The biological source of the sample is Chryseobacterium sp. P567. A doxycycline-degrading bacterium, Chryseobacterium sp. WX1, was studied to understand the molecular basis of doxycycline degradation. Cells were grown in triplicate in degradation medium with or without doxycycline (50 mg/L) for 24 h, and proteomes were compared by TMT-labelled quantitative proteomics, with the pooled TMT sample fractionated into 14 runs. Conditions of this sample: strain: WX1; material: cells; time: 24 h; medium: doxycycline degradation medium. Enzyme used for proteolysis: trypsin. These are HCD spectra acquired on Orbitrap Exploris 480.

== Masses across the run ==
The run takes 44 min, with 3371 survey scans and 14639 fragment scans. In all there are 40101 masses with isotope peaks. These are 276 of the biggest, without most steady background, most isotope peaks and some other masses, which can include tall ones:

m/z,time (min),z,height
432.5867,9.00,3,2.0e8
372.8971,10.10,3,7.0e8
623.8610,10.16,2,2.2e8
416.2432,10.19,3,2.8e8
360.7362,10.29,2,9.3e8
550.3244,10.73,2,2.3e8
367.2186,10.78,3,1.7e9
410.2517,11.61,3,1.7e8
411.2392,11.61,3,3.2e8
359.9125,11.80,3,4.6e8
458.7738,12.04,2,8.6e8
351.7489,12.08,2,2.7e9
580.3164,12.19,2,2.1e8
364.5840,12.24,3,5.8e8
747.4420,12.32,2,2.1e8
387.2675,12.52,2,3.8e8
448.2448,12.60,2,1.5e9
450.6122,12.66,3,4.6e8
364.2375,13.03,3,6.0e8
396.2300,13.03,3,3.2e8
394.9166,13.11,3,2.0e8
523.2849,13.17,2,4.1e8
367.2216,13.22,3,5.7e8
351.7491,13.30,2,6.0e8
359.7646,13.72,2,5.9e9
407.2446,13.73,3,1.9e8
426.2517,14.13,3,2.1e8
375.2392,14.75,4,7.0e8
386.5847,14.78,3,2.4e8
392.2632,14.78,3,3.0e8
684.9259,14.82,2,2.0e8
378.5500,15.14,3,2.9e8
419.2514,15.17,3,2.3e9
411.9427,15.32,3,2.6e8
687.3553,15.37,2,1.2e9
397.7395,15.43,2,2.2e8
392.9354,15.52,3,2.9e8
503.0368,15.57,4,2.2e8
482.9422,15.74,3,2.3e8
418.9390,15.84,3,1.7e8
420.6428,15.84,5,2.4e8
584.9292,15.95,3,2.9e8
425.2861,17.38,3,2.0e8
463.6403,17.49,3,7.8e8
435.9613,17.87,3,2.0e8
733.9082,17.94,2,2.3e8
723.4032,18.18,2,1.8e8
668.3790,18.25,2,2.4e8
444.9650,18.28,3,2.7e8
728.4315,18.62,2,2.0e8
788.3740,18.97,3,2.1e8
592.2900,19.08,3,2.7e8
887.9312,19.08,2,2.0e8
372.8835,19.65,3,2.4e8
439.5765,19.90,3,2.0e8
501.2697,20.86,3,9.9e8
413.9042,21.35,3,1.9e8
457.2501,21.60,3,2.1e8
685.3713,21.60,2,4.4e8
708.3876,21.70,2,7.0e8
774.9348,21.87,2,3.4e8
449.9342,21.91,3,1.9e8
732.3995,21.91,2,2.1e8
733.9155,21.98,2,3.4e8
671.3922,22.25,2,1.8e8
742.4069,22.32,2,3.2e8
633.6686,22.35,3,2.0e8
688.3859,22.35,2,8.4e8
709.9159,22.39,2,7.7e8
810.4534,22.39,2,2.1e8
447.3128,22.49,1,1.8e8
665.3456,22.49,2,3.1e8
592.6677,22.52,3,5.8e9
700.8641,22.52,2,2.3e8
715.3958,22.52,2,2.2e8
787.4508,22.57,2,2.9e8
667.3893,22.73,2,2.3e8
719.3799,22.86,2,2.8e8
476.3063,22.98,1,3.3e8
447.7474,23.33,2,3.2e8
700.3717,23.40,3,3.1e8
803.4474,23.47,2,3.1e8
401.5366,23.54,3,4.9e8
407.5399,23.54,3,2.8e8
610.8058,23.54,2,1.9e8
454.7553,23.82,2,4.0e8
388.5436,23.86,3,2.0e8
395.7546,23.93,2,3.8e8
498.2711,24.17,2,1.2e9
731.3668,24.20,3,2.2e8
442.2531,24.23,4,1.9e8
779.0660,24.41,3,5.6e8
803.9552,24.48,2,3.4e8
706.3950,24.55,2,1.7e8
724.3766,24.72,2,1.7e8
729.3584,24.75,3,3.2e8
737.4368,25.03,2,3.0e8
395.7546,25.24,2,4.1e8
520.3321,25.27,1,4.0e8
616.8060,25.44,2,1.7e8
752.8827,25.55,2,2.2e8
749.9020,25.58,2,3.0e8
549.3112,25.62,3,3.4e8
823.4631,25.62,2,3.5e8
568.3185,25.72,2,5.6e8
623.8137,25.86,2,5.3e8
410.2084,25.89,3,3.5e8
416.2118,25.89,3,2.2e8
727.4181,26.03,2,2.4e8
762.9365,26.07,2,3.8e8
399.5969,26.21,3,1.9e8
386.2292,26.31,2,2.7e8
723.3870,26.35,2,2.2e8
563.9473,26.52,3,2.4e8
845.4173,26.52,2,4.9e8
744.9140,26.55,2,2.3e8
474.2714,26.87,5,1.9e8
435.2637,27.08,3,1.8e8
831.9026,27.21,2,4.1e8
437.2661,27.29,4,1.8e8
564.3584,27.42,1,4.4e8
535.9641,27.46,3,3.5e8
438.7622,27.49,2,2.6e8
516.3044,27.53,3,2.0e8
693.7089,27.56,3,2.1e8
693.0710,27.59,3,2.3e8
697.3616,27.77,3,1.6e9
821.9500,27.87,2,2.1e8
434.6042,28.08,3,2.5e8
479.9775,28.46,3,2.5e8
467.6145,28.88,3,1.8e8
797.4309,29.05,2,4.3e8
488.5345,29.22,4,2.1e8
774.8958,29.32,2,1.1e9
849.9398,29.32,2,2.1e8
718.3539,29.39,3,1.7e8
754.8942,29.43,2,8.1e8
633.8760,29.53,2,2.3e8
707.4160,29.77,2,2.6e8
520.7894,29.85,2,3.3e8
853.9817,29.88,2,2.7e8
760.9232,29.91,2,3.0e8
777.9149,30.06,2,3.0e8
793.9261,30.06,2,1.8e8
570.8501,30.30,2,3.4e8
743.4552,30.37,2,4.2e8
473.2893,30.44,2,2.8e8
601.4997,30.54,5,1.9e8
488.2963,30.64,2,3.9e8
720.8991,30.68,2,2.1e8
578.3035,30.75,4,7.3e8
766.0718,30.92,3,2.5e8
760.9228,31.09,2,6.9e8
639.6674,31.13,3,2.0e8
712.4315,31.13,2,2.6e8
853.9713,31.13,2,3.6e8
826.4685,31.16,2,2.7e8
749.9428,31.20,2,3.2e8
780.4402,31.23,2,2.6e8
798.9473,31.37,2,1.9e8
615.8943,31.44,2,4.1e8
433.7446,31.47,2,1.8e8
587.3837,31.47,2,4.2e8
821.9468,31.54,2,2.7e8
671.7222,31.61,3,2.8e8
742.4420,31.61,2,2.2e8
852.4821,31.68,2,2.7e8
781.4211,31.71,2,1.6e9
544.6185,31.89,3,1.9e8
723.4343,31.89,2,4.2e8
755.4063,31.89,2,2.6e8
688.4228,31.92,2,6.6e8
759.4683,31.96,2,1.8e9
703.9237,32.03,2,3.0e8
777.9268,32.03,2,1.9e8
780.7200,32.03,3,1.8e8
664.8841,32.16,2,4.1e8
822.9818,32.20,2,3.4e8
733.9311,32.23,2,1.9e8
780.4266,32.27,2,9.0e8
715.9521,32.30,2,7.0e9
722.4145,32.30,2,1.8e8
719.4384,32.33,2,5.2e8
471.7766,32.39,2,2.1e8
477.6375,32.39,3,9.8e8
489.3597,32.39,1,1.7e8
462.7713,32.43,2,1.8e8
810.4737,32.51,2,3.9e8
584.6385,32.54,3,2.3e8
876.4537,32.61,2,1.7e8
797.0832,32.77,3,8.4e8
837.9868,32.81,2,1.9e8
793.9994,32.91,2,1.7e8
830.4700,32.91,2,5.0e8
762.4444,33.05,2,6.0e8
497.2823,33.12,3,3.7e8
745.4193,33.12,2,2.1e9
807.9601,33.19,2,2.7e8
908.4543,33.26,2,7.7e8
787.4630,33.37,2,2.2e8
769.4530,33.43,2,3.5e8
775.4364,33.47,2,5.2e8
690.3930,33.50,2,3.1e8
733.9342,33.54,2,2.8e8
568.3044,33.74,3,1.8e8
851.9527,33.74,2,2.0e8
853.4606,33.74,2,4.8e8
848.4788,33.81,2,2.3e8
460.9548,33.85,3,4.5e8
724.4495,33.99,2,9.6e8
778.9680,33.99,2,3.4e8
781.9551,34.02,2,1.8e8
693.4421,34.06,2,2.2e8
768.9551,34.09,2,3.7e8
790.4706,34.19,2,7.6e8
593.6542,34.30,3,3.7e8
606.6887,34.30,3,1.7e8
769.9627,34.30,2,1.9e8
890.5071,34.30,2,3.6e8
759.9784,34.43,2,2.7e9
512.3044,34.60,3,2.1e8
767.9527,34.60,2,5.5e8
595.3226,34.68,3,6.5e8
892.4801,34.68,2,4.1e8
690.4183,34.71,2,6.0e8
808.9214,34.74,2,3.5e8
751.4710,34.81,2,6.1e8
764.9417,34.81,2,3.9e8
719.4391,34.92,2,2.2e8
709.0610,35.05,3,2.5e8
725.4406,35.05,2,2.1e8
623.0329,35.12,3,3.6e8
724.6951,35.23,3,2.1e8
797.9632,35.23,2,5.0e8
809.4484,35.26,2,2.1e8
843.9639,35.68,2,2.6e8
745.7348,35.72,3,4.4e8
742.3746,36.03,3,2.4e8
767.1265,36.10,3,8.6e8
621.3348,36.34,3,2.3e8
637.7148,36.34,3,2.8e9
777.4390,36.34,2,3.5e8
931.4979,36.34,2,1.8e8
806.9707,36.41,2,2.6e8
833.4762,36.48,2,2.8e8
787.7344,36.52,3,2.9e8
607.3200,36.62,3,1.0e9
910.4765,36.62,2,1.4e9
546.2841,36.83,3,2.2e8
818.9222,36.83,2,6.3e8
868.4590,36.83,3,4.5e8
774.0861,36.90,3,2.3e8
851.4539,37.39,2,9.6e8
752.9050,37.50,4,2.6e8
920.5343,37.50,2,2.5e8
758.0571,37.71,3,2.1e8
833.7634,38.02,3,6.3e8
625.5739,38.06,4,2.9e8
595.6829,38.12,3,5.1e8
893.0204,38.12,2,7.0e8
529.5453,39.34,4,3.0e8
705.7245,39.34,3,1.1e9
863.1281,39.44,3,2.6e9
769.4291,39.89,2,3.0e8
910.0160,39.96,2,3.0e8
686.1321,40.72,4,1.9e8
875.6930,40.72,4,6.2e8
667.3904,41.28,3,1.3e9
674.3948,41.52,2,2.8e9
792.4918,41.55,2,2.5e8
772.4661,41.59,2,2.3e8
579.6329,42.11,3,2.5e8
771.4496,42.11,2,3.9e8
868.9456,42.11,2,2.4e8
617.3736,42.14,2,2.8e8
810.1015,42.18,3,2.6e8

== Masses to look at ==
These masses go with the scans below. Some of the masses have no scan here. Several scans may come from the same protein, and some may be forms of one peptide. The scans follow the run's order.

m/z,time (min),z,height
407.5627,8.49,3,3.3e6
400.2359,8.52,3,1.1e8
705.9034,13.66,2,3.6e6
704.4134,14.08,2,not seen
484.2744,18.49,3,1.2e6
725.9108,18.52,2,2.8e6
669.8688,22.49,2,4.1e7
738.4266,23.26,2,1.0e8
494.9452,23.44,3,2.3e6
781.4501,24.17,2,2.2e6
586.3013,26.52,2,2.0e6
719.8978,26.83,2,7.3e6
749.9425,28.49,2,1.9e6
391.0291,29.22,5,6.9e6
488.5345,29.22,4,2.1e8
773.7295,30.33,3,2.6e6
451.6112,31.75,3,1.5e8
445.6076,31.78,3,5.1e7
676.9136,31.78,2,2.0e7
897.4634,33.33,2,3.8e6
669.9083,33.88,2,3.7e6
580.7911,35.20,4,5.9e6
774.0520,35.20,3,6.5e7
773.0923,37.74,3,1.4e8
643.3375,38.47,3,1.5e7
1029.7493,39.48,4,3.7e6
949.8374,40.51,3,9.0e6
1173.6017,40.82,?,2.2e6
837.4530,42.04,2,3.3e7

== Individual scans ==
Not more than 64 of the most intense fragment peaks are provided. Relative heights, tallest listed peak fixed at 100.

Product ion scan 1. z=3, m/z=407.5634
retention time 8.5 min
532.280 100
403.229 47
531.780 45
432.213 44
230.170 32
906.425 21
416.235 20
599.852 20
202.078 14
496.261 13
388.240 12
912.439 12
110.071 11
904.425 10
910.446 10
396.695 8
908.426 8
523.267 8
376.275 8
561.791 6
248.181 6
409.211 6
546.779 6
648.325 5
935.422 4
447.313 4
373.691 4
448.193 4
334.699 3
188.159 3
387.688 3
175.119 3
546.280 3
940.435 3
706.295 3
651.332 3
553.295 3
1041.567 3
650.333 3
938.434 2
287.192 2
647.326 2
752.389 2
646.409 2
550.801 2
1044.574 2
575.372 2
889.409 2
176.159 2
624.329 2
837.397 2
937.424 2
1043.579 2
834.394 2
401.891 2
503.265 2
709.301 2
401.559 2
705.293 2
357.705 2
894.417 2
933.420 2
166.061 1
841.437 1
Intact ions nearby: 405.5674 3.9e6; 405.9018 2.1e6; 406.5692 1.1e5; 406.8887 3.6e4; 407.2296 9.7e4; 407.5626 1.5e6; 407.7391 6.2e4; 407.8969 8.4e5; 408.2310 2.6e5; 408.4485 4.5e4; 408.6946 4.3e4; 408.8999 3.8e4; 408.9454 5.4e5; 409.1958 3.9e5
Match: unknown

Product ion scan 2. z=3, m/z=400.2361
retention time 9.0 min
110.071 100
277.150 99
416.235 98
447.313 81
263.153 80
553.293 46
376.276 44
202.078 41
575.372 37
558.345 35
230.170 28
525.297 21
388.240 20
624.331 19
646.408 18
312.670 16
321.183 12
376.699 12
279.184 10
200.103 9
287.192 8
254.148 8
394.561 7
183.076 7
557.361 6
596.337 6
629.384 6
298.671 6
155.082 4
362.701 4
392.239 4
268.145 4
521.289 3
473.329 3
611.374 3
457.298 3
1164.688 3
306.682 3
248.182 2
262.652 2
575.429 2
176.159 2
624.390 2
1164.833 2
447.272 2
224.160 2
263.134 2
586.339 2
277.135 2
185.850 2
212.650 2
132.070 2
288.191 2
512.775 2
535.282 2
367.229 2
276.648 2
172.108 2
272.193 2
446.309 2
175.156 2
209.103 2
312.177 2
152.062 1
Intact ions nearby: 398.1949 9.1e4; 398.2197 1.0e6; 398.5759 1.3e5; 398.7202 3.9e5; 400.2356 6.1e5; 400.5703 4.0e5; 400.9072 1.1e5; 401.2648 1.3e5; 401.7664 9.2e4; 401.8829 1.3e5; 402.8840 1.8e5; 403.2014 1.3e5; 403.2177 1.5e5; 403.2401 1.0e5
Match: (tmt)-GEHAQAK(tmt)
Match confidence: 99%
Other contenders: nothing close
Source protein: dTDP-4-dehydrorhamnose 3,5-epimerase (rfbC, A0AAD0YSL5, Chryseobacterium indologenes)
Assignments: 376.276 -> y1, 447.313 -> y2, 224.160 -> y2++, 575.372 -> y3, 288.191 -> y3++, 646.408 -> y4, 392.239 -> y5++, 287.192 -> b1, 416.235 -> b2, 553.293 -> b3, 277.150 -> b3++, 624.331 -> b4, 312.670 -> b4++, 376.699 -> b5++, 557.361 -> y3-H2O, 558.345 -> y3-NH3, 629.384 -> y4-NH3, 535.282 -> b3-H2O, 268.145 -> b3-H2O++, 388.240 -> a2, 525.297 -> a3, 596.337 -> a4, 394.561 -> parent-NH3+++, 172.108 -> int. AQ-CO, 200.103 -> int. AQ, 209.103 -> int. HA, 110.071 -> imm H, 230.170 -> tag ion

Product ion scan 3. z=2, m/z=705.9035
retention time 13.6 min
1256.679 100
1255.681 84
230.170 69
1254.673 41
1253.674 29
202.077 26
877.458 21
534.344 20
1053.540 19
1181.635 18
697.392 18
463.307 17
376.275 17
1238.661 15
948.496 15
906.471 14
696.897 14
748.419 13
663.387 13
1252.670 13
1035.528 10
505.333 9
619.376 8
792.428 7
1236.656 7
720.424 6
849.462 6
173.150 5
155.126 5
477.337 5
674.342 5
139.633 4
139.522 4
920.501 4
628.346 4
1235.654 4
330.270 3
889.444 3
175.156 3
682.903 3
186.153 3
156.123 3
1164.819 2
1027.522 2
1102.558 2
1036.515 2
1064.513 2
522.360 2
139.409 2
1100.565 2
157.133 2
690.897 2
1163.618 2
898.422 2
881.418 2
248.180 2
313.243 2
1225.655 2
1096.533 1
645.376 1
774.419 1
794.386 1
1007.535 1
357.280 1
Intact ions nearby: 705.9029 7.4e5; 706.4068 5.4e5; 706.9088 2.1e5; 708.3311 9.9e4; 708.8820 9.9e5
Match: K(tmt)FNEEASK(tmt)
Match confidence: 65%
Other contenders: (tmt)-KFNEEASK(tmt) [30%]
Positional isomers that this scan does not fully resolve.
Source protein: Thiol peroxidase (tpx, A0A411DM60, Chryseobacterium indologenes)
Assignments (best match): 376.275 -> y1, 463.307 -> y2, 534.344 -> y3, 663.387 -> y4, 792.428 -> y5, 906.471 -> y6, 1053.540 -> y7, 505.333 -> b2, 619.376 -> b3, 748.419 -> b4, 877.458 -> b5, 948.496 -> b6, 1035.528 -> b7, 645.376 -> y4-H2O, 774.419 -> y5-H2O, 889.444 -> y6-NH3, 1036.515 -> y7-NH3, 330.270 -> a1, 477.337 -> a2, 720.424 -> a4, 849.462 -> a5, 920.501 -> a6, 1007.535 -> a7, 696.897 -> parent-H2O++, 697.392 -> parent-NH3++, 230.170 -> tag ion

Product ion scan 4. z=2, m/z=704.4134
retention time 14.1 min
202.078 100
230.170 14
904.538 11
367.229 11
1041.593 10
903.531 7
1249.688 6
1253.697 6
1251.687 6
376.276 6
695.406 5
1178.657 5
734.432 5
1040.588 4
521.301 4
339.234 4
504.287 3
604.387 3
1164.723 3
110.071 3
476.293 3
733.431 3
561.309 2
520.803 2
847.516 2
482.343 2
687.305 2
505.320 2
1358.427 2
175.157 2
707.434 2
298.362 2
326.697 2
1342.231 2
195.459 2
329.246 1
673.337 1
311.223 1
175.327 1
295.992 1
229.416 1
Match: (tmt)-HHGIEVEK(tmt) picked at isotope +1
Match confidence: 99%
Other contenders: nothing close
Source protein: ATP-dependent Clp protease ATP-binding subunit (EU348_11715, A0A411DN71, Chryseobacterium indologenes)
Assignments: 376.276 -> y1, 505.320 -> y2, 604.387 -> y3, 733.431 -> y4, 903.531 -> y6, 1040.588 -> y7, 520.803 -> y7++, 367.229 -> b1, 504.287 -> b2, 561.309 -> b3, 339.234 -> a1, 476.293 -> a2, 695.406 -> parent-NH3++, 110.071 -> imm H, 230.170 -> tag ion, 521.301 -> y7++ 13C, 734.432 -> y4 13C, 904.538 -> y6 13C, 1041.593 -> y7 13C

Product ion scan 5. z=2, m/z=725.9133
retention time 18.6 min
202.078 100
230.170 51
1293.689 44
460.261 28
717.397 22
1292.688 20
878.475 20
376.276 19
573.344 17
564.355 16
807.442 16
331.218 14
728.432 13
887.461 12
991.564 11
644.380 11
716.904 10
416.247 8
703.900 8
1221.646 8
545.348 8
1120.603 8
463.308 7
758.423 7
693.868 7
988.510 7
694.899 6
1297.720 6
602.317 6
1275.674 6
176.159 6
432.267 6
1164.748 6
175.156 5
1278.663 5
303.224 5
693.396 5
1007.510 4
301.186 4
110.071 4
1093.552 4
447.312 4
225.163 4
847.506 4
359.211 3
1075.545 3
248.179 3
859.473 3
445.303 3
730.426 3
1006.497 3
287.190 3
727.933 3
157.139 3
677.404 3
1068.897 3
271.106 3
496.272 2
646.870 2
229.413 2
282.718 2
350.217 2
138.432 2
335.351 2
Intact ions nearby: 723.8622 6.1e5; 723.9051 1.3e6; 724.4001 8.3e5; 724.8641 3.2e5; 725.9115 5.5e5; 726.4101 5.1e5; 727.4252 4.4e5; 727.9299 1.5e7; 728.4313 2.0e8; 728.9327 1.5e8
Match: (tmt)-TEIANETSK(tmt)
Match confidence: 99%
Other contenders: nothing close
Source protein: LemA family protein (EG352_09675, A0AAD0YW55, Chryseobacterium indologenes)
Assignments: 376.276 -> y1, 463.308 -> y2, 564.355 -> y3, 693.396 -> y4, 807.442 -> y5, 878.475 -> y6, 991.564 -> y7, 1120.603 -> y8, 331.218 -> b1, 460.261 -> b2, 573.344 -> b3, 644.380 -> b4, 758.423 -> b5, 887.461 -> b6, 988.510 -> b7, 1075.545 -> b8, 303.224 -> a1, 432.267 -> a2, 545.348 -> a3, 730.426 -> a5, 859.473 -> a6, 716.904 -> parent-H2O++, 717.397 -> parent-NH3++, 230.170 -> tag ion

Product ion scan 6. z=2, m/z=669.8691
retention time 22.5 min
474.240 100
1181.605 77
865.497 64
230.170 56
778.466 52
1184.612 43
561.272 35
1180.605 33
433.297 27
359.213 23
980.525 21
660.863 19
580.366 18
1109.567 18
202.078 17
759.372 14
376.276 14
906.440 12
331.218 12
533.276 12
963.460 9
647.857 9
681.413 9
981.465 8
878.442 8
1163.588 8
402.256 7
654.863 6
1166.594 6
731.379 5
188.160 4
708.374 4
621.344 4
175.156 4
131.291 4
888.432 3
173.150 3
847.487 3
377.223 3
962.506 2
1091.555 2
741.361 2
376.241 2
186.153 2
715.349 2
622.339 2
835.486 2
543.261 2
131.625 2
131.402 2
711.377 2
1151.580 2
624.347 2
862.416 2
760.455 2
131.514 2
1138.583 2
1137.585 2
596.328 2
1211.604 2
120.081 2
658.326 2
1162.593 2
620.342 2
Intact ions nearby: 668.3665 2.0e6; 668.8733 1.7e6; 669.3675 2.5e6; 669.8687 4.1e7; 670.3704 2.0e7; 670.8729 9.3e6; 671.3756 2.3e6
Match: (tmt)-EDSPTFGK(tmt)
Match confidence: 99%
Other contenders: nothing close
Source protein: dTDP-4-dehydrorhamnose 3,5-epimerase (rfbC, A0AAD0YSL5, Chryseobacterium indologenes)
Assignments: 376.276 -> y1, 433.297 -> y2, 580.366 -> y3, 681.413 -> y4, 778.466 -> y5, 865.497 -> y6, 980.525 -> y7, 359.213 -> b1, 474.240 -> b2, 561.272 -> b3, 658.326 -> b4, 759.372 -> b5, 906.440 -> b6, 963.460 -> b7, 760.455 -> y5-H2O, 847.487 -> y6-H2O, 962.506 -> y7-H2O, 543.261 -> b3-H2O, 741.361 -> b5-H2O, 888.432 -> b6-H2O, 331.218 -> a1, 533.276 -> a3, 731.379 -> a5, 878.442 -> a6, 660.863 -> parent-H2O++, 120.081 -> imm F, 230.170 -> tag ion

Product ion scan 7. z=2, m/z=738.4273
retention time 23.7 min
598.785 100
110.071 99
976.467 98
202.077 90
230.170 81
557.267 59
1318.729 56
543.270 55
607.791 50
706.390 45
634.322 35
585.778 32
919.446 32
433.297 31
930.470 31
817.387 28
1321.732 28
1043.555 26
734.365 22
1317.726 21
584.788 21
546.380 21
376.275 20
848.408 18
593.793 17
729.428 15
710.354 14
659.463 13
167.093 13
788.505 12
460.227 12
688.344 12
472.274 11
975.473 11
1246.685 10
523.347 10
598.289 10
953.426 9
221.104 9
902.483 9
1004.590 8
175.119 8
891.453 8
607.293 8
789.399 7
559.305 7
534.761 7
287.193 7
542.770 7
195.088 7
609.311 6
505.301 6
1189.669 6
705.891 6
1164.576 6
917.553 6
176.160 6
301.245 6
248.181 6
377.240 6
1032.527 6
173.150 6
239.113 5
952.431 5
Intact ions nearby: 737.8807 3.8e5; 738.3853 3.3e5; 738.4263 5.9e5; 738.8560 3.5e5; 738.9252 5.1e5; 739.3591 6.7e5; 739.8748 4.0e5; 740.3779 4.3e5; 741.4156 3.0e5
Match: (tmt)-GGQSEEIIGK(tmt)
Match confidence: 99%
Other contenders: nothing close
Source protein: Aldo/keto reductase (EG352_03815, A0AAD1DXV6, Chryseobacterium indologenes)
Assignments: 376.275 -> y1, 433.297 -> y2, 546.380 -> y3, 659.463 -> y4, 788.505 -> y5, 917.553 -> y6, 1004.590 -> y7, 1189.669 -> y9, 287.193 -> b1, 472.274 -> b3, 559.305 -> b4, 688.344 -> b5, 817.387 -> b6, 930.470 -> b7, 1043.555 -> b8, 789.399 -> a6, 729.428 -> parent-H2O++, 230.170 -> tag ion

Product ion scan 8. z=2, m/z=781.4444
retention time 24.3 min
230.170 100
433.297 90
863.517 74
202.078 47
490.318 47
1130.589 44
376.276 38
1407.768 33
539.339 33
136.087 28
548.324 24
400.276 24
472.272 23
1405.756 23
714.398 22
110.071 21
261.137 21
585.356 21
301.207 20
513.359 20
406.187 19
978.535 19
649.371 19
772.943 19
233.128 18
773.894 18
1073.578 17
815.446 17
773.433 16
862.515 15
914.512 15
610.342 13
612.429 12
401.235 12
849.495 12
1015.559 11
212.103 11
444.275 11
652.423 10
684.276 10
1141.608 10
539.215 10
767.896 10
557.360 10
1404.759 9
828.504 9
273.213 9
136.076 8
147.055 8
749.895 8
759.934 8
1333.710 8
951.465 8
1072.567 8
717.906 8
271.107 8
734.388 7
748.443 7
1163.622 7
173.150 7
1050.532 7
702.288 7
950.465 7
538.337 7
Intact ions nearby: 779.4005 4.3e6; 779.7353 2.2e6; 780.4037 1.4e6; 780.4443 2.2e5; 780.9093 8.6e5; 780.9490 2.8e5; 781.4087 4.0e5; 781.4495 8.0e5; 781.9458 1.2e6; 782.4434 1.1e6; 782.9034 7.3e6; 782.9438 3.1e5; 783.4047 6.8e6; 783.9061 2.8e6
Match: (tmt)-AVIVTDEN(deam)NK(tmt)
Match confidence: 99%
Other contenders: nothing close
Source protein: Thiol peroxidase (tpx, A0A411DM60, Chryseobacterium indologenes)
Assignments: 376.276 -> y1, 490.318 -> y2, 734.388 -> y4, 950.465 -> y6, 301.207 -> b1, 400.276 -> b2, 513.359 -> b3, 612.429 -> b4, 828.504 -> b6, 1072.567 -> b8, 273.213 -> a1, 230.170 -> tag ion, 951.465 -> y6 13C

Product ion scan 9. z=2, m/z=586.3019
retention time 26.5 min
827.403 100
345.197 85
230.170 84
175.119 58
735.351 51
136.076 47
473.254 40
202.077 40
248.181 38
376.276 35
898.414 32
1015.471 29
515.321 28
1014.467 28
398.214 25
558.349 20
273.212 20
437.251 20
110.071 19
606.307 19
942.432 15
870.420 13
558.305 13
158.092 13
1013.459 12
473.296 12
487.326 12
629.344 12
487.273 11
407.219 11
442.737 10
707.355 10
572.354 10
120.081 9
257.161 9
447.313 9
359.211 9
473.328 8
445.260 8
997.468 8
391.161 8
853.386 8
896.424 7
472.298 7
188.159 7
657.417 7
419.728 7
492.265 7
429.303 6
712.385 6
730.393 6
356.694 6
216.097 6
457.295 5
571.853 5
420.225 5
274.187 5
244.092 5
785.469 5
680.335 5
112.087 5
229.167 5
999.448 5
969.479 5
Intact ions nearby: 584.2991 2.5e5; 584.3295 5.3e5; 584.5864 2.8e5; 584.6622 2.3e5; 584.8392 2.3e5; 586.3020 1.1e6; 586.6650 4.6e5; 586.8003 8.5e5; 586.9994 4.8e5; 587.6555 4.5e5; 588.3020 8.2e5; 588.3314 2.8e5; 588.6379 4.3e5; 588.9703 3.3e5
Match: (tmt)-N(deam)FNEYVR
Match confidence: 99%
Other contenders: nothing close
Source protein: Glucosidase (EU348_11910, A0A411DNE7, Chryseobacterium indologenes)
Assignments: 175.119 -> y1, 274.187 -> y2, 437.251 -> y3, 680.335 -> y5, 827.403 -> y6, 345.197 -> b1, 492.265 -> b2, 606.307 -> b3, 735.351 -> b4, 898.414 -> b5, 158.092 -> y1-NH3, 257.161 -> y2-NH3, 420.225 -> y3-NH3, 707.355 -> a4, 870.420 -> a5, 216.097 -> int. NE-CO, 244.092 -> int. NE, 391.161 -> int. FNE, 112.087 -> imm R-NH3, 120.081 -> imm F, 136.076 -> imm Y, 230.170 -> tag ion

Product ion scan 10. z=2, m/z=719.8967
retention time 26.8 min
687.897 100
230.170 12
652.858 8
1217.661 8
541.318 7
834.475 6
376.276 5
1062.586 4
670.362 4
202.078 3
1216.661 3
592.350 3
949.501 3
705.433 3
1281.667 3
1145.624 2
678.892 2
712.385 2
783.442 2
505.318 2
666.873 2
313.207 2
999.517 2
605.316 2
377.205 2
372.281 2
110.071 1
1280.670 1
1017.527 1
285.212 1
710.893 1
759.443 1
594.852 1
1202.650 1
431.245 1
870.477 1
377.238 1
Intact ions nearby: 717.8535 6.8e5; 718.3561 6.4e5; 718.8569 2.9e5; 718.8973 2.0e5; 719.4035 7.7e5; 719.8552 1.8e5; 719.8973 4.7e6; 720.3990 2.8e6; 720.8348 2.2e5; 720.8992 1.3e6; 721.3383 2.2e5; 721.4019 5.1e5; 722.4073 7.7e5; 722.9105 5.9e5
Match: (tmt)-M(ox)LDELSEK(tmt)
Match confidence: 99%
Other contenders: nothing close
Source protein: ATP-dependent Clp protease ATP-binding subunit (EU348_11715, A0A411DN71, Chryseobacterium indologenes)
Assignments: 376.276 -> y1, 505.318 -> y2, 592.350 -> y3, 705.433 -> y4, 834.475 -> y5, 949.501 -> y6, 1062.586 -> y7, 377.205 -> b1, 605.316 -> b3, 541.318 -> b3-CH4SO, 670.362 -> b4-CH4SO, 783.442 -> b5-CH4SO, 870.477 -> b6-CH4SO, 999.517 -> b7-CH4SO, 687.897 -> parent-CH4SO++, 710.893 -> parent-H2O++, 230.170 -> tag ion

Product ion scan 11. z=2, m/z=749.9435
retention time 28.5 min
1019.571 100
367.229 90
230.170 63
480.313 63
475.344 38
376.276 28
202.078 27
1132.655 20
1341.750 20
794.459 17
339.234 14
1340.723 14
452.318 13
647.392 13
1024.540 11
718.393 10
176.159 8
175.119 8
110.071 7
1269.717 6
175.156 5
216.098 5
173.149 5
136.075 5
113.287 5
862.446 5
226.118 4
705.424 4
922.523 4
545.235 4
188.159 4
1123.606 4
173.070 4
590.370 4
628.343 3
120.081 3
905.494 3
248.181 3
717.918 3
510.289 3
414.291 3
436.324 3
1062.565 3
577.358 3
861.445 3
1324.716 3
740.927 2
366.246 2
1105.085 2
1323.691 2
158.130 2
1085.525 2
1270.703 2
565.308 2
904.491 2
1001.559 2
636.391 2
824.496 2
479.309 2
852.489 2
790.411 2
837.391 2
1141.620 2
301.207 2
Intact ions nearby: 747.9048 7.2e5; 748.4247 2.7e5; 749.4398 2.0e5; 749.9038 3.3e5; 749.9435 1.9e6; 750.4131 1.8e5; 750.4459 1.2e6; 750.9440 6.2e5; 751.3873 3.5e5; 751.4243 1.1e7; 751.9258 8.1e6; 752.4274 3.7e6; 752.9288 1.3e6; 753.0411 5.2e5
Match: (tmt)-HLPQFGDVK(tmt)
Match confidence: 99%
Other contenders: nothing close
Source protein: MFS transporter permease (AOB46_12960, A0A0N0ZW60, Chryseobacterium indologenes)
Assignments: 376.276 -> y1, 475.344 -> y2, 590.370 -> y3, 647.392 -> y4, 794.459 -> y5, 922.523 -> y6, 1019.571 -> y7, 510.289 -> y7++, 1132.655 -> y8, 367.229 -> b1, 480.313 -> b2, 705.424 -> b4, 852.489 -> b5, 1024.540 -> b7, 1123.606 -> b8, 905.494 -> y6-NH3, 1001.559 -> y7-H2O, 339.234 -> a1, 452.318 -> a2, 824.496 -> a5, 226.118 -> int. PQ, 545.235 -> int. PQFGD, 110.071 -> imm H, 120.081 -> imm F, 230.170 -> tag ion

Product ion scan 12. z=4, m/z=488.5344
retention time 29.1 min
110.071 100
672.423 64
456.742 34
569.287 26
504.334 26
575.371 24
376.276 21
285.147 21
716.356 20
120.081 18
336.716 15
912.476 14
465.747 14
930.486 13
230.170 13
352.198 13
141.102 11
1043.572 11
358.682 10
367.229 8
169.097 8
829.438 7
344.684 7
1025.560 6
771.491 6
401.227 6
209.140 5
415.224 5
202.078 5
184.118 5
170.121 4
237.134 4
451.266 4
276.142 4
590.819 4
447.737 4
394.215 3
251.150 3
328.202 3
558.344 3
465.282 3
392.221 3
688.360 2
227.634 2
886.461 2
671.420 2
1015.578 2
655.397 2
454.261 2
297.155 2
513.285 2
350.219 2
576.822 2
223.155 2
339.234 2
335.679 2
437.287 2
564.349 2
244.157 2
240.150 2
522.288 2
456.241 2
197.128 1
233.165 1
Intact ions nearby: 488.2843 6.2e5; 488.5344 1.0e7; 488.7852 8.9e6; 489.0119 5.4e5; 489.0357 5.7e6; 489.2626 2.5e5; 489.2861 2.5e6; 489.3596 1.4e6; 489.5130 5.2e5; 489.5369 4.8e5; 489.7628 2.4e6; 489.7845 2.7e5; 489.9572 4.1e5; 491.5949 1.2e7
Match: (tmt)-HSDFITLHVPAQK(tmt)
Match confidence: 90%
Other contenders: (tmt)-HSDFITIHVPAQK(tmt) [10%]
The sequence fits with Ile and with Leu.
Source protein: 3-phosphoglycerate dehydrogenase (EU348_09225, A0A411DM41, Chryseobacterium indologenes)
Assignments (best match): 376.276 -> y1, 504.334 -> y2, 575.371 -> y3, 672.423 -> y4, 336.716 -> y4++, 771.491 -> y5, 367.229 -> b1, 184.118 -> b1++, 454.261 -> b2, 227.634 -> b2++, 569.287 -> b3, 285.147 -> b3++, 716.356 -> b4, 358.682 -> b4++, 829.438 -> b5, 415.224 -> b5++, 930.486 -> b6, 465.747 -> b6++, 1043.572 -> b7, 522.288 -> b7++, 590.819 -> b8++, 394.215 -> b8+++, 244.157 -> y2-NH3++, 558.344 -> y3-NH3, 655.397 -> y4-NH3, 328.202 -> y4-NH3++, 276.142 -> b3-H2O++, 912.476 -> b6-H2O, 456.742 -> b6-H2O++, 1025.560 -> b7-H2O, 513.285 -> b7-H2O++, 339.234 -> a1, 688.360 -> a4, 1015.578 -> a7, 141.102 -> int. PA-CO, 169.097 -> int. PA, 197.128 -> int. VP, 209.140 -> int. HV-CO, 223.155 -> int. LH-CO, 237.134 -> int. HV, 251.150 -> int. LH, 297.155 -> int. PAQ, 350.219 -> int. LHV, 352.198 -> int. TLH, 451.266 -> int. TLHV, 465.282 -> int. ITLH, 110.071 -> imm H, 120.081 -> imm F, 230.170 -> tag ion

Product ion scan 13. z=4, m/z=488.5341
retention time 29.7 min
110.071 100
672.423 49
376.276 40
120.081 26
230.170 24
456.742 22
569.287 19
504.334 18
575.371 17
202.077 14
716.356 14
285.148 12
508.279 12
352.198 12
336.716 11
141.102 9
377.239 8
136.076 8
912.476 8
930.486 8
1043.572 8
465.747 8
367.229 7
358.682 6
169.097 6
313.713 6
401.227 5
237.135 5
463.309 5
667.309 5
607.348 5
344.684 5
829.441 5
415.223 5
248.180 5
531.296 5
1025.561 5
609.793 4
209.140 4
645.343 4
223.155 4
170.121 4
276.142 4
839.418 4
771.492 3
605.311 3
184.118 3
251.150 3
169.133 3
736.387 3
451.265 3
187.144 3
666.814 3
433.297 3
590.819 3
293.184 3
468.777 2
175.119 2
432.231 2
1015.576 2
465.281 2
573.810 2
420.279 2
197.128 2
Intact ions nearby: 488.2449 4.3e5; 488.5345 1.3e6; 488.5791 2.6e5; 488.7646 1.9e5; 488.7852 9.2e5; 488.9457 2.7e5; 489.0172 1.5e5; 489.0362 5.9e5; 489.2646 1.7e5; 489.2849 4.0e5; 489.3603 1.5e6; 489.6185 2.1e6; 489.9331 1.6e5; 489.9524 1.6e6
The same precursor as scan 12. Shared peaks include scan 12's b7, b8++, y1, y2, y3, y4, y4++ and y5.
Match: (tmt)-HSDFITLHVPAQK(tmt)
Match confidence: 90%
Other contenders: (tmt)-HSDFITIHVPAQK(tmt) [10%]
The sequence fits with Ile and with Leu.
Source protein: 3-phosphoglycerate dehydrogenase (EU348_09225, A0A411DM41, Chryseobacterium indologenes)
Assignments (best match): 376.276 -> y1, 504.334 -> y2, 575.371 -> y3, 672.423 -> y4, 336.716 -> y4++, 771.492 -> y5, 367.229 -> b1, 184.118 -> b1++, 569.287 -> b3, 285.148 -> b3++, 716.356 -> b4, 358.682 -> b4++, 829.441 -> b5, 415.223 -> b5++, 930.486 -> b6, 465.747 -> b6++, 1043.572 -> b7, 590.819 -> b8++, 276.142 -> b3-H2O++, 912.476 -> b6-H2O, 456.742 -> b6-H2O++, 1025.561 -> b7-H2O, 1015.576 -> a7, 141.102 -> int. PA-CO, 169.097 -> int. PA, 169.133 -> int. VP-CO, 197.128 -> int. VP, 209.140 -> int. HV-CO, 223.155 -> int. LH-CO, 237.135 -> int. HV, 251.150 -> int. LH, 352.198 -> int. TLH, 451.265 -> int. TLHV, 465.281 -> int. ITLH, 110.071 -> imm H, 120.081 -> imm F, 230.170 -> tag ion

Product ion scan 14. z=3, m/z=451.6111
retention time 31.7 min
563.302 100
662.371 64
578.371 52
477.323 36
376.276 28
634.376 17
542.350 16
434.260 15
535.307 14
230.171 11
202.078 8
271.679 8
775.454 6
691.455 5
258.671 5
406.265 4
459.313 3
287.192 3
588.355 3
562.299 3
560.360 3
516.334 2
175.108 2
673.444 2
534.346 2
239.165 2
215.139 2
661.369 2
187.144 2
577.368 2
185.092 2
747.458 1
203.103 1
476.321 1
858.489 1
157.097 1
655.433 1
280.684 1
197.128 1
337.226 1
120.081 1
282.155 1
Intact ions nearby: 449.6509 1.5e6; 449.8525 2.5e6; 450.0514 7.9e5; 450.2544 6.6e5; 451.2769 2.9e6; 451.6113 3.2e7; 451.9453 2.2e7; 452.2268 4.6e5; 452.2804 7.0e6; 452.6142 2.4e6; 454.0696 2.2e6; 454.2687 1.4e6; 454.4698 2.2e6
Match: (tmt)-GFEVITTK(tmt)
Match confidence: 99%
Other contenders: nothing close
Source protein: 3-phosphoglycerate dehydrogenase (EU348_09225, A0A411DM41, Chryseobacterium indologenes)
Assignments: 376.276 -> y1, 477.323 -> y2, 239.165 -> y2++, 578.371 -> y3, 691.455 -> y4, 287.192 -> b1, 434.260 -> b2, 563.302 -> b3, 662.371 -> b4, 775.454 -> b5, 459.313 -> y2-H2O, 560.360 -> y3-H2O, 280.684 -> y3-H2O++, 673.444 -> y4-H2O, 337.226 -> y4-H2O++, 858.489 -> b6-H2O, 406.265 -> a2, 535.307 -> a3, 634.376 -> a4, 747.458 -> a5, 175.108 -> int. TT-CO, 185.092 -> int. TT-H2O, 187.144 -> int. IT-CO, 197.128 -> int. IT-H2O, 203.103 -> int. TT, 215.139 -> int. IT, 120.081 -> imm F, 230.171 -> tag ion

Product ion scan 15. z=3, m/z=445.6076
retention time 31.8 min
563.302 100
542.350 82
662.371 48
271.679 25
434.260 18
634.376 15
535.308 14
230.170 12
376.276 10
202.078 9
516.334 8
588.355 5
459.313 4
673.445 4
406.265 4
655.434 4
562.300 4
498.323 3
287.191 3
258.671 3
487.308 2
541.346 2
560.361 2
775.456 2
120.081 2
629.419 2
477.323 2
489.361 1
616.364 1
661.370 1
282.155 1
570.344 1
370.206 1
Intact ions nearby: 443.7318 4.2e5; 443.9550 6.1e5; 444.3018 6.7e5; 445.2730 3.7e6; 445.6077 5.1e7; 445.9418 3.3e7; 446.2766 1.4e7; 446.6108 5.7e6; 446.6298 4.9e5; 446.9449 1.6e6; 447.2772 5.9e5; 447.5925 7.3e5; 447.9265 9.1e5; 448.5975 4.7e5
Relative to scan 14, the neutral mass is about 18.01 Da lighter. Shared peaks include scan 14's b1, b2, b3, b4, b5, y1 and y2. Moved by the same mass: that scan's y3 to 560.361, y4 to 673.445.
Match: (tmt)-GFEVIT(-h2o)TK(tmt)
Match confidence: 60%
Other contenders: (tmt)-GFEVITT(-h2o)K(tmt) [25%]
Positional isomers that this scan does not fully resolve.
Source protein: 3-phosphoglycerate dehydrogenase (EU348_09225, A0A411DM41, Chryseobacterium indologenes)
Assignments (best match): 376.276 -> y1, 477.323 -> y2, 560.361 -> y3, 673.445 -> y4, 287.191 -> b1, 434.260 -> b2, 563.302 -> b3, 662.371 -> b4, 775.456 -> b5, 459.313 -> y2-H2O, 542.350 -> y3-H2O, 271.679 -> y3-H2O++, 655.434 -> y4-H2O, 406.265 -> a2, 535.308 -> a3, 634.376 -> a4, 120.081 -> imm F, 230.170 -> tag ion

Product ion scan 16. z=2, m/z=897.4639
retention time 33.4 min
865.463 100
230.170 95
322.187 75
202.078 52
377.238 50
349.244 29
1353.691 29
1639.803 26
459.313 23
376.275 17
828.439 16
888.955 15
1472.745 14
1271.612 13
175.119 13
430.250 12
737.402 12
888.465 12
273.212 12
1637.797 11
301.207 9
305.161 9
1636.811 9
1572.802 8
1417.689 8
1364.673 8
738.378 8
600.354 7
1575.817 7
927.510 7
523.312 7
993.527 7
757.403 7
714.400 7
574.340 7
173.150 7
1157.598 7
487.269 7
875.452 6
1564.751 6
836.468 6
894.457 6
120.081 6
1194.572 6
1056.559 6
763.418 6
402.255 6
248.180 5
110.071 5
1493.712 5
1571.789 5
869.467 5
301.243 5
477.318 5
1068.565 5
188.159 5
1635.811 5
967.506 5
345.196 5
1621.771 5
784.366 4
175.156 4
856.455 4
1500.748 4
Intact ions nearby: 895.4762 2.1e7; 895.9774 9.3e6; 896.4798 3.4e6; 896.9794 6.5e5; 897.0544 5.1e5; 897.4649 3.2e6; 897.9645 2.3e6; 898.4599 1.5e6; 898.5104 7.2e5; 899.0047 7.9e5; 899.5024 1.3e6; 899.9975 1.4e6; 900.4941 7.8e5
Match: (tmt)-AEGLNNVETLSDFR
Match confidence: 99%
Other contenders: nothing close
Source protein: Thiol peroxidase (tpx, A0A411DM60, Chryseobacterium indologenes)
Assignments: 175.119 -> y1, 322.187 -> y2, 738.378 -> y6, 1194.572 -> y10, 1364.673 -> y12, 1493.712 -> y13, 301.207 -> b1, 430.250 -> b2, 487.269 -> b3, 600.354 -> b4, 714.400 -> b5, 828.439 -> b6, 927.510 -> b7, 1056.559 -> b8, 1157.598 -> b9, 1472.745 -> b12, 305.161 -> y2-NH3, 273.212 -> a1, 402.255 -> a2, 888.465 -> parent-H2O++, 888.955 -> parent-NH3++, 120.081 -> imm F, 230.170 -> tag ion

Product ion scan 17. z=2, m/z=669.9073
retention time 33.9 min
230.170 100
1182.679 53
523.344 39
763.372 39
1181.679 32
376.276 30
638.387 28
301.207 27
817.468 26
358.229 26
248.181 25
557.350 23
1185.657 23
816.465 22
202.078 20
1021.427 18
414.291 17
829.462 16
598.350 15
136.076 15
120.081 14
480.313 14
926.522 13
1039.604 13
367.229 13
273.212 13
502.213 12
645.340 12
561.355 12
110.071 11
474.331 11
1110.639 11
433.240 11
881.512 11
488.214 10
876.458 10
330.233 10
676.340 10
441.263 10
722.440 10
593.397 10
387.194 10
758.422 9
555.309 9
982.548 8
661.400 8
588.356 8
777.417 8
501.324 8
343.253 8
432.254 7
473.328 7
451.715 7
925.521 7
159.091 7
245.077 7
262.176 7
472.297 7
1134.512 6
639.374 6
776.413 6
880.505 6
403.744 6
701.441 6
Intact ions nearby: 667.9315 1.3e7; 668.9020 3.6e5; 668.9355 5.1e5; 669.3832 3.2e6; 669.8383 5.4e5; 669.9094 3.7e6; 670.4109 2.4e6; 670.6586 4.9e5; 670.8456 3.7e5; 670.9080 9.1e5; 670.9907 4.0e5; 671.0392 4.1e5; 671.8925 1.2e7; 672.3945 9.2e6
Match: (tmt)-ALSSIDFK(tmt)
Match confidence: 95%
Other contenders: nothing close
Source protein: Aminotransferase class V-fold PLP-dependent enzyme (EU348_11185, A0A411DU63, Chryseobacterium indologenes)
Assignments: 376.276 -> y1, 523.344 -> y2, 925.521 -> y6, 301.207 -> b1, 414.291 -> b2, 501.324 -> b3, 588.356 -> b4, 701.441 -> b5, 816.465 -> b6, 367.229 -> y4-H2O++, 273.212 -> a1, 473.328 -> a3, 120.081 -> imm F, 230.170 -> tag ion

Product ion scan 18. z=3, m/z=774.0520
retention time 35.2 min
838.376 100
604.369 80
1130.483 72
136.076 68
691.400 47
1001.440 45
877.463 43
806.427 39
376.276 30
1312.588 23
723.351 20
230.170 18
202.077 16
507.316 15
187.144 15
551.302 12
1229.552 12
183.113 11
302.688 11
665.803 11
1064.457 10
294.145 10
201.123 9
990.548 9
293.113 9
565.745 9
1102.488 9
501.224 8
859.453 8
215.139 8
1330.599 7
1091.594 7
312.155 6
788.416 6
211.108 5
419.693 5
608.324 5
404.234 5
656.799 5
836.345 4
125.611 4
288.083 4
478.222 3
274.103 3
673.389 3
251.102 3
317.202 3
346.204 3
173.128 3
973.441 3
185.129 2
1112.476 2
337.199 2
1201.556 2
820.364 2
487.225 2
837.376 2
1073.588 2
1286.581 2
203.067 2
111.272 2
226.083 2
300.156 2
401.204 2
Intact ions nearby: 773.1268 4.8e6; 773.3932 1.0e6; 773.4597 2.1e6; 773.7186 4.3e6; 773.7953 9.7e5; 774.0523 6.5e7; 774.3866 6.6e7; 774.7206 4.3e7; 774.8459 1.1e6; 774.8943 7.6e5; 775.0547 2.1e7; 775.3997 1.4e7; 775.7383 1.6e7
Match: (tmt)-SSFGDDYEVTIADSPMK(tmt)
Match confidence: 99%
Other contenders: nothing close
Source protein: Thiol peroxidase (tpx, A0A411DM60, Chryseobacterium indologenes)
Assignments: 376.276 -> y1, 507.316 -> y2, 604.369 -> y3, 302.688 -> y3++, 691.400 -> y4, 346.204 -> y4++, 806.427 -> y5, 877.463 -> y6, 990.548 -> y7, 1091.594 -> y8, 317.202 -> b1, 404.234 -> b2, 551.302 -> b3, 608.324 -> b4, 723.351 -> b5, 838.376 -> b6, 1001.440 -> b7, 1130.483 -> b8, 1229.552 -> b9, 1330.599 -> b10, 673.389 -> y4-H2O, 337.199 -> y4-H2O++, 788.416 -> y5-H2O, 859.453 -> y6-H2O, 1073.588 -> y8-H2O, 820.364 -> b6-H2O, 1112.476 -> b8-H2O, 1312.588 -> b10-H2O, 973.441 -> a7, 1102.488 -> a8, 1201.556 -> a9, 173.128 -> int. VT-CO, 183.113 -> int. VT-H2O, 185.129 -> int. IA, 187.144 -> int. TI-CO, 201.123 -> int. VT, 203.067 -> int. DS, 215.139 -> int. TI, 274.103 -> int. ADS, 288.083 -> int. GDD, 293.113 -> int. YE, 300.156 -> int. IAD, 401.204 -> int. TIAD, 136.076 -> imm Y, 230.170 -> tag ion

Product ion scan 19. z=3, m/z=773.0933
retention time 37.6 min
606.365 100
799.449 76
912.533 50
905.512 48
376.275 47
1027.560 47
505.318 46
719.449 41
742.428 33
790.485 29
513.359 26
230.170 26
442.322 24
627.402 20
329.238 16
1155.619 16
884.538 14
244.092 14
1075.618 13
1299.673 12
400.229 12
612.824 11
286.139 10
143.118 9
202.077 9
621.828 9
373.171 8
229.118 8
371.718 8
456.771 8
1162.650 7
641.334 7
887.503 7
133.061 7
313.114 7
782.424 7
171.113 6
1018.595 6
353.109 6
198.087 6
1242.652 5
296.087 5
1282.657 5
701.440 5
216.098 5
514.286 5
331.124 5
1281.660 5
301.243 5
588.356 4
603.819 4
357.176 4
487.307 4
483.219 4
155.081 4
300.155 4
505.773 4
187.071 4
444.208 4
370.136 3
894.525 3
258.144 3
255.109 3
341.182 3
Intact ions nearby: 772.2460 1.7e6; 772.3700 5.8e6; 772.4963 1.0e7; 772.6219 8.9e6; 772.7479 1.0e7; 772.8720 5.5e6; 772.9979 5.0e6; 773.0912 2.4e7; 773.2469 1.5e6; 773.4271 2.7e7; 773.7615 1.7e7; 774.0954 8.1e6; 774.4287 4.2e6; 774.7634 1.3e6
Match: (tmt)-VLANDGLDQSGIDALTEK(tmt)
Match confidence: 99%
Other contenders: nothing close
Source protein: 3-phosphoglycerate dehydrogenase (EU348_09225, A0A411DM41, Chryseobacterium indologenes)
Assignments: 376.275 -> y1, 505.318 -> y2, 606.365 -> y3, 719.449 -> y4, 790.485 -> y5, 905.512 -> y6, 1018.595 -> y7, 1075.618 -> y8, 1162.650 -> y9, 329.238 -> b1, 442.322 -> b2, 513.359 -> b3, 627.402 -> b4, 742.428 -> b5, 799.449 -> b6, 912.533 -> b7, 1027.560 -> b8, 1155.619 -> b9, 1242.652 -> b10, 1299.673 -> b11, 487.307 -> y2-H2O, 588.356 -> y3-H2O, 701.440 -> y4-H2O, 887.503 -> y6-H2O, 782.424 -> b6-NH3, 894.525 -> b7-H2O, 1281.660 -> b11-H2O, 1282.657 -> b11-NH3, 301.243 -> a1, 884.538 -> a7, 143.118 -> int. GL-CO, 171.113 -> int. GL, 187.071 -> int. DA, 198.087 -> int. QS-H2O, 216.098 -> int. QS, 229.118 -> int. LD, 244.092 -> int. DQ, 258.144 -> int. SGI, 286.139 -> int. DGL, 300.155 -> int. IDA, 313.114 -> int. DQS-H2O, 331.124 -> int. DQS, 357.176 -> int. LDQ, 373.171 -> int. SGID, 444.208 -> int. LDQS, 230.170 -> tag ion

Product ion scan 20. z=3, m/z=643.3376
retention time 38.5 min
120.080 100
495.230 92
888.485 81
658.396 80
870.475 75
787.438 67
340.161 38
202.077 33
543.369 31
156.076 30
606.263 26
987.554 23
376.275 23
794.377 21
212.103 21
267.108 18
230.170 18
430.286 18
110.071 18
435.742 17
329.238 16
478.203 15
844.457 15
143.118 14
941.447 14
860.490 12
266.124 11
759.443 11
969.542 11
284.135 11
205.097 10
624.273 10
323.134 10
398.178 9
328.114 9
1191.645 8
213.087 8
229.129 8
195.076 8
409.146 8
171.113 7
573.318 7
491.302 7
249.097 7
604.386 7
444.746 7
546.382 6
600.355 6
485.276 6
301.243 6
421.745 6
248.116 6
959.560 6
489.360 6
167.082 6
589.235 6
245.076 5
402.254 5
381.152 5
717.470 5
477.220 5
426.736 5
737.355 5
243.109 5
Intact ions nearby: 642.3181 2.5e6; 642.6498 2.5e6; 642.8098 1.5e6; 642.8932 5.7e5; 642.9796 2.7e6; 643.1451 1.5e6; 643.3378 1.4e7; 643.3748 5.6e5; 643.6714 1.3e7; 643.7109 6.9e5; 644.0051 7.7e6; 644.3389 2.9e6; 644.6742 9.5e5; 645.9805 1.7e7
Match: (tmt)-VTLDETVFGIEPNQH
Match confidence: 99%
Other contenders: nothing close
Source protein: Large ribosomal subunit protein uL4 (rplD, A0A411DNH6, Chryseobacterium indologenes)
Assignments: 156.076 -> y1, 284.135 -> y2, 398.178 -> y3, 495.230 -> y4, 248.116 -> y4++, 624.273 -> y5, 737.355 -> y6, 794.377 -> y7, 941.447 -> y8, 329.238 -> b1, 430.286 -> b2, 543.369 -> b3, 658.396 -> b4, 787.438 -> b5, 888.485 -> b6, 987.554 -> b7, 1191.645 -> b9, 266.124 -> y2-H2O, 267.108 -> y2-NH3, 381.152 -> y3-NH3, 477.220 -> y4-H2O, 478.203 -> y4-NH3, 606.263 -> y5-H2O, 870.475 -> b6-H2O, 969.542 -> b7-H2O, 301.243 -> a1, 759.443 -> a5, 860.490 -> a6, 959.560 -> a7, 143.118 -> int. GI-CO, 171.113 -> int. GI, 205.097 -> int. FG, 212.103 -> int. PN, 243.109 -> int. NQ, 245.076 -> int. DE, 340.161 -> int. PNQ, 110.071 -> imm H, 120.080 -> imm F, 230.170 -> tag ion

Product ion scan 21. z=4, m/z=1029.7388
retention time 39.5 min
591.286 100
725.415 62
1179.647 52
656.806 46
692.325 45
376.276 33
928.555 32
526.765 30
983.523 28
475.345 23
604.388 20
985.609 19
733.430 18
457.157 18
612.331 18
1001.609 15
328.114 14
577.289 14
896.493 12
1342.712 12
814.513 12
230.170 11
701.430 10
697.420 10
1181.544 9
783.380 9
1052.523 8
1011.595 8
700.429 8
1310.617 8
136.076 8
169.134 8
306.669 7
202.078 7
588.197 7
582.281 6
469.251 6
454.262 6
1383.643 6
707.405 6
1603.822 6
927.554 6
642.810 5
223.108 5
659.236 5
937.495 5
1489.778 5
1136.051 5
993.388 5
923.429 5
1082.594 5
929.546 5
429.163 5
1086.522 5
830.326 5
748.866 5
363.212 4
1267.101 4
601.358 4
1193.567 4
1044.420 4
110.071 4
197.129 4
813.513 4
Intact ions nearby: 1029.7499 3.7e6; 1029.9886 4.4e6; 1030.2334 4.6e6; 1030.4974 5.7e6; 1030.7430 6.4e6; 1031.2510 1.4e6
Match: unidentified

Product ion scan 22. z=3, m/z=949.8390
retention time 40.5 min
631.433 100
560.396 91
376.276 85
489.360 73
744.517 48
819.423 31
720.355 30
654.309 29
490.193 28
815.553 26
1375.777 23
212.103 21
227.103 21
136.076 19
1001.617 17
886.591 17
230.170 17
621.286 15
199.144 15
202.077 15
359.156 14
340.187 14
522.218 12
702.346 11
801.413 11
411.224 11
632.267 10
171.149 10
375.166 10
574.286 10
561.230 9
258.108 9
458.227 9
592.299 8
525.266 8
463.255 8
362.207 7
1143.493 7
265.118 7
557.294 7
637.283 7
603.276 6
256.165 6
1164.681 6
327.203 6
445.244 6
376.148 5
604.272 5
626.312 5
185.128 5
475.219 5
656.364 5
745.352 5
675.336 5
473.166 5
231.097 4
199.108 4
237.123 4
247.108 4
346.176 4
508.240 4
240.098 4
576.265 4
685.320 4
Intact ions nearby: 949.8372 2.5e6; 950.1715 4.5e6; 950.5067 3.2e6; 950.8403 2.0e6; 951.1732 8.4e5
Match: VVYTEQVPEIANEPNYDAALAALK(tmt)
Match confidence: 99%
Other contenders: nothing close
Source protein: Thiol peroxidase (tpx, A0A411DM60, Chryseobacterium indologenes)
Assignments: 376.276 -> y1, 489.360 -> y2, 560.396 -> y3, 631.433 -> y4, 744.517 -> y5, 815.553 -> y6, 886.591 -> y7, 1001.617 -> y8, 1164.681 -> y9, 1375.777 -> y11, 199.144 -> b2, 362.207 -> b3, 463.255 -> b4, 592.299 -> b5, 720.355 -> b6, 819.423 -> b7, 445.244 -> b4-H2O, 574.286 -> b5-H2O, 702.346 -> b6-H2O, 801.413 -> b7-H2O, 171.149 -> a2, 185.128 -> int. IA, 199.108 -> int. PE-CO, 212.103 -> int. PN, 227.103 -> int. PE, 231.097 -> int. TE, 237.123 -> int. YT-CO, 240.098 -> int. EQ-H2O, 247.108 -> int. YT-H2O, 256.165 -> int. AAL, 258.108 -> int. EQ, 265.118 -> int. YT, 327.203 -> int. AALA, 340.187 -> int. PEI, 359.156 -> int. TEQ, 375.166 -> int. PNY, 411.224 -> int. PEIA, 458.227 -> int. TEQV, 490.193 -> int. PNYD, 522.218 -> int. YTEQ, 525.266 -> int. PEIAN, 561.230 -> int. PNYDA, 632.267 -> int. PNYDAA, 654.309 -> int. PEIANE, 136.076 -> imm Y, 230.170 -> tag ion

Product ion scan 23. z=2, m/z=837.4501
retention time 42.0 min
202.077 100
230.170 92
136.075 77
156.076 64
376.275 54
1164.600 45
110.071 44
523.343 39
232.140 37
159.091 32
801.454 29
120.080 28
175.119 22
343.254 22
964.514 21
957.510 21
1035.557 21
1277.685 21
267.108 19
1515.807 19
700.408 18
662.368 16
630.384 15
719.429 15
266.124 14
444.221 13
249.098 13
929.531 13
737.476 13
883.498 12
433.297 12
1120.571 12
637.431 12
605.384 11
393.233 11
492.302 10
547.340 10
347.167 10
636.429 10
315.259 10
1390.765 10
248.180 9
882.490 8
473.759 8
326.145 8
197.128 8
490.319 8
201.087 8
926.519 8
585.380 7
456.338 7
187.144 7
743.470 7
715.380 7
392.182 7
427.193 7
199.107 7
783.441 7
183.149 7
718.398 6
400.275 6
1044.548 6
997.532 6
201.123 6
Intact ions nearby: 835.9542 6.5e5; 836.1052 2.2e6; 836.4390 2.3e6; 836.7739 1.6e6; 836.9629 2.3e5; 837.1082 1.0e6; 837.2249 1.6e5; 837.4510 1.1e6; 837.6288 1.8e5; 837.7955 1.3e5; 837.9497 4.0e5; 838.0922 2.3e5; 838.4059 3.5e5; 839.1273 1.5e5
Match: (tmt)-IIEDTYAELLQH
Match confidence: 99%
Other contenders: nothing close
Source protein: ATP-dependent Clp protease ATP-binding subunit (EU348_11715, A0A411DN71, Chryseobacterium indologenes)
Assignments: 156.076 -> y1, 343.254 -> b1, 456.338 -> b2, 585.380 -> b3, 700.408 -> b4, 801.454 -> b5, 964.514 -> b6, 1035.557 -> b7, 1164.600 -> b8, 1277.685 -> b9, 1390.765 -> b10, 266.124 -> y2-H2O, 267.108 -> y2-NH3, 783.441 -> b5-H2O, 315.259 -> a1, 110.071 -> imm H, 136.075 -> imm Y, 230.170 -> tag ion

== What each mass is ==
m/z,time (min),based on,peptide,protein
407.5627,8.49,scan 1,not assigned,-
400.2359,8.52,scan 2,(tmt)-GEHAQAK(tmt),rfbC
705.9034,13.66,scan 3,K(tmt)FNEEASK(tmt) (site uncertain),tpx
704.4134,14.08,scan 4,(tmt)-HHGIEVEK(tmt) picked at isotope +1,ATP-dependent Clp protease ATP-binding subunit (A0A411DN71)
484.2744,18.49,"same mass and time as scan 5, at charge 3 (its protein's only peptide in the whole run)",(tmt)-TEIANETSK(tmt),LemA family protein (A0AAD0YW55) (rests on one peptide)
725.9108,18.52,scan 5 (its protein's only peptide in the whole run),(tmt)-TEIANETSK(tmt),LemA family protein (A0AAD0YW55) (rests on one peptide)
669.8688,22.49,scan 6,(tmt)-EDSPTFGK(tmt),rfbC
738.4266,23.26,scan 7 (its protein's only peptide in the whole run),(tmt)-GGQSEEIIGK(tmt),Aldo/keto reductase (A0AAD1DXV6) (rests on one peptide)
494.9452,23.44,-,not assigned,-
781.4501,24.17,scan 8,(tmt)-AVIVTDEN(deam)NK(tmt),tpx
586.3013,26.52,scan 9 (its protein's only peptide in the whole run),(tmt)-N(deam)FNEYVR,Glucosidase (A0A411DNE7) (rests on one peptide)
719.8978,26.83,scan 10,(tmt)-M(ox)LDELSEK(tmt),ATP-dependent Clp protease ATP-binding subunit (A0A411DN71)
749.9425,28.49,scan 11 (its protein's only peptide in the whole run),(tmt)-HLPQFGDVK(tmt),MFS transporter permease (A0A0N0ZW60) (rests on one peptide)
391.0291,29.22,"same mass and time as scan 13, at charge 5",(tmt)-HSDFITLHVPAQK(tmt),3-phosphoglycerate dehydrogenase (A0A411DM41)
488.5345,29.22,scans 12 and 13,(tmt)-HSDFITLHVPAQK(tmt),3-phosphoglycerate dehydrogenase (A0A411DM41)
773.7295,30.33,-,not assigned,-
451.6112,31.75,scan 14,(tmt)-GFEVITTK(tmt),3-phosphoglycerate dehydrogenase (A0A411DM41)
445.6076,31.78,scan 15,(tmt)-GFEVIT(-h2o)TK(tmt) (site uncertain),3-phosphoglycerate dehydrogenase (A0A411DM41)
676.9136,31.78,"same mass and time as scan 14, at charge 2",(tmt)-GFEVITTK(tmt),3-phosphoglycerate dehydrogenase (A0A411DM41)
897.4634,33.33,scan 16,(tmt)-AEGLNNVETLSDFR,tpx
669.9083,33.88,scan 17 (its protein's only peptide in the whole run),(tmt)-ALSSIDFK(tmt),Aminotransferase class V-fold PLP-dependent enzyme (A0A411DU63) (rests on one peptide)
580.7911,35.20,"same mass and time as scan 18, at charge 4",(tmt)-SSFGDDYEVTIADSPMK(tmt),tpx
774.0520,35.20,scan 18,(tmt)-SSFGDDYEVTIADSPMK(tmt),tpx
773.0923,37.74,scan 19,(tmt)-VLANDGLDQSGIDALTEK(tmt),3-phosphoglycerate dehydrogenase (A0A411DM41)
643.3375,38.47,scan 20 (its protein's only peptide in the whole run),(tmt)-VTLDETVFGIEPNQH,rplD (rests on one peptide)
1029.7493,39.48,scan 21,not assigned,-
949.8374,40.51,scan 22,VVYTEQVPEIANEPNYDAALAALK(tmt),tpx
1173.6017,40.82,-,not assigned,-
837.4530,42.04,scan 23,(tmt)-IIEDTYAELLQH,ATP-dependent Clp protease ATP-binding subunit (A0A411DN71)

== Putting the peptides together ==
- Scans 2 and 6: 2 peptides of dTDP-4-dehydrorhamnose 3,5-epimerase (rfbC, A0AAD0YSL5, Chryseobacterium indologenes). These scans cover residues 66-72 and 90-97 of its 181 residues.
- Scans 3, 8, 16, 18 and 22: 5 peptides of Thiol peroxidase (tpx, A0A411DM60, Chryseobacterium indologenes). These scans cover residues 67-74, 97-127 and 133-166 of its 166 residues.
- Scans 4, 10 and 23: 3 peptides of ATP-dependent Clp protease ATP-binding subunit (EU348_11715, A0A411DN71, Chryseobacterium indologenes). These scans cover residues 369-376, 412-419 and 483-494 of its 832 residues.
- Scans 12, 13, 14, 15 and 19: 3 peptides of 3-phosphoglycerate dehydrogenase (EU348_09225, A0A411DM41, Chryseobacterium indologenes). These scans cover residues 3-28 and 209-221 of its 319 residues.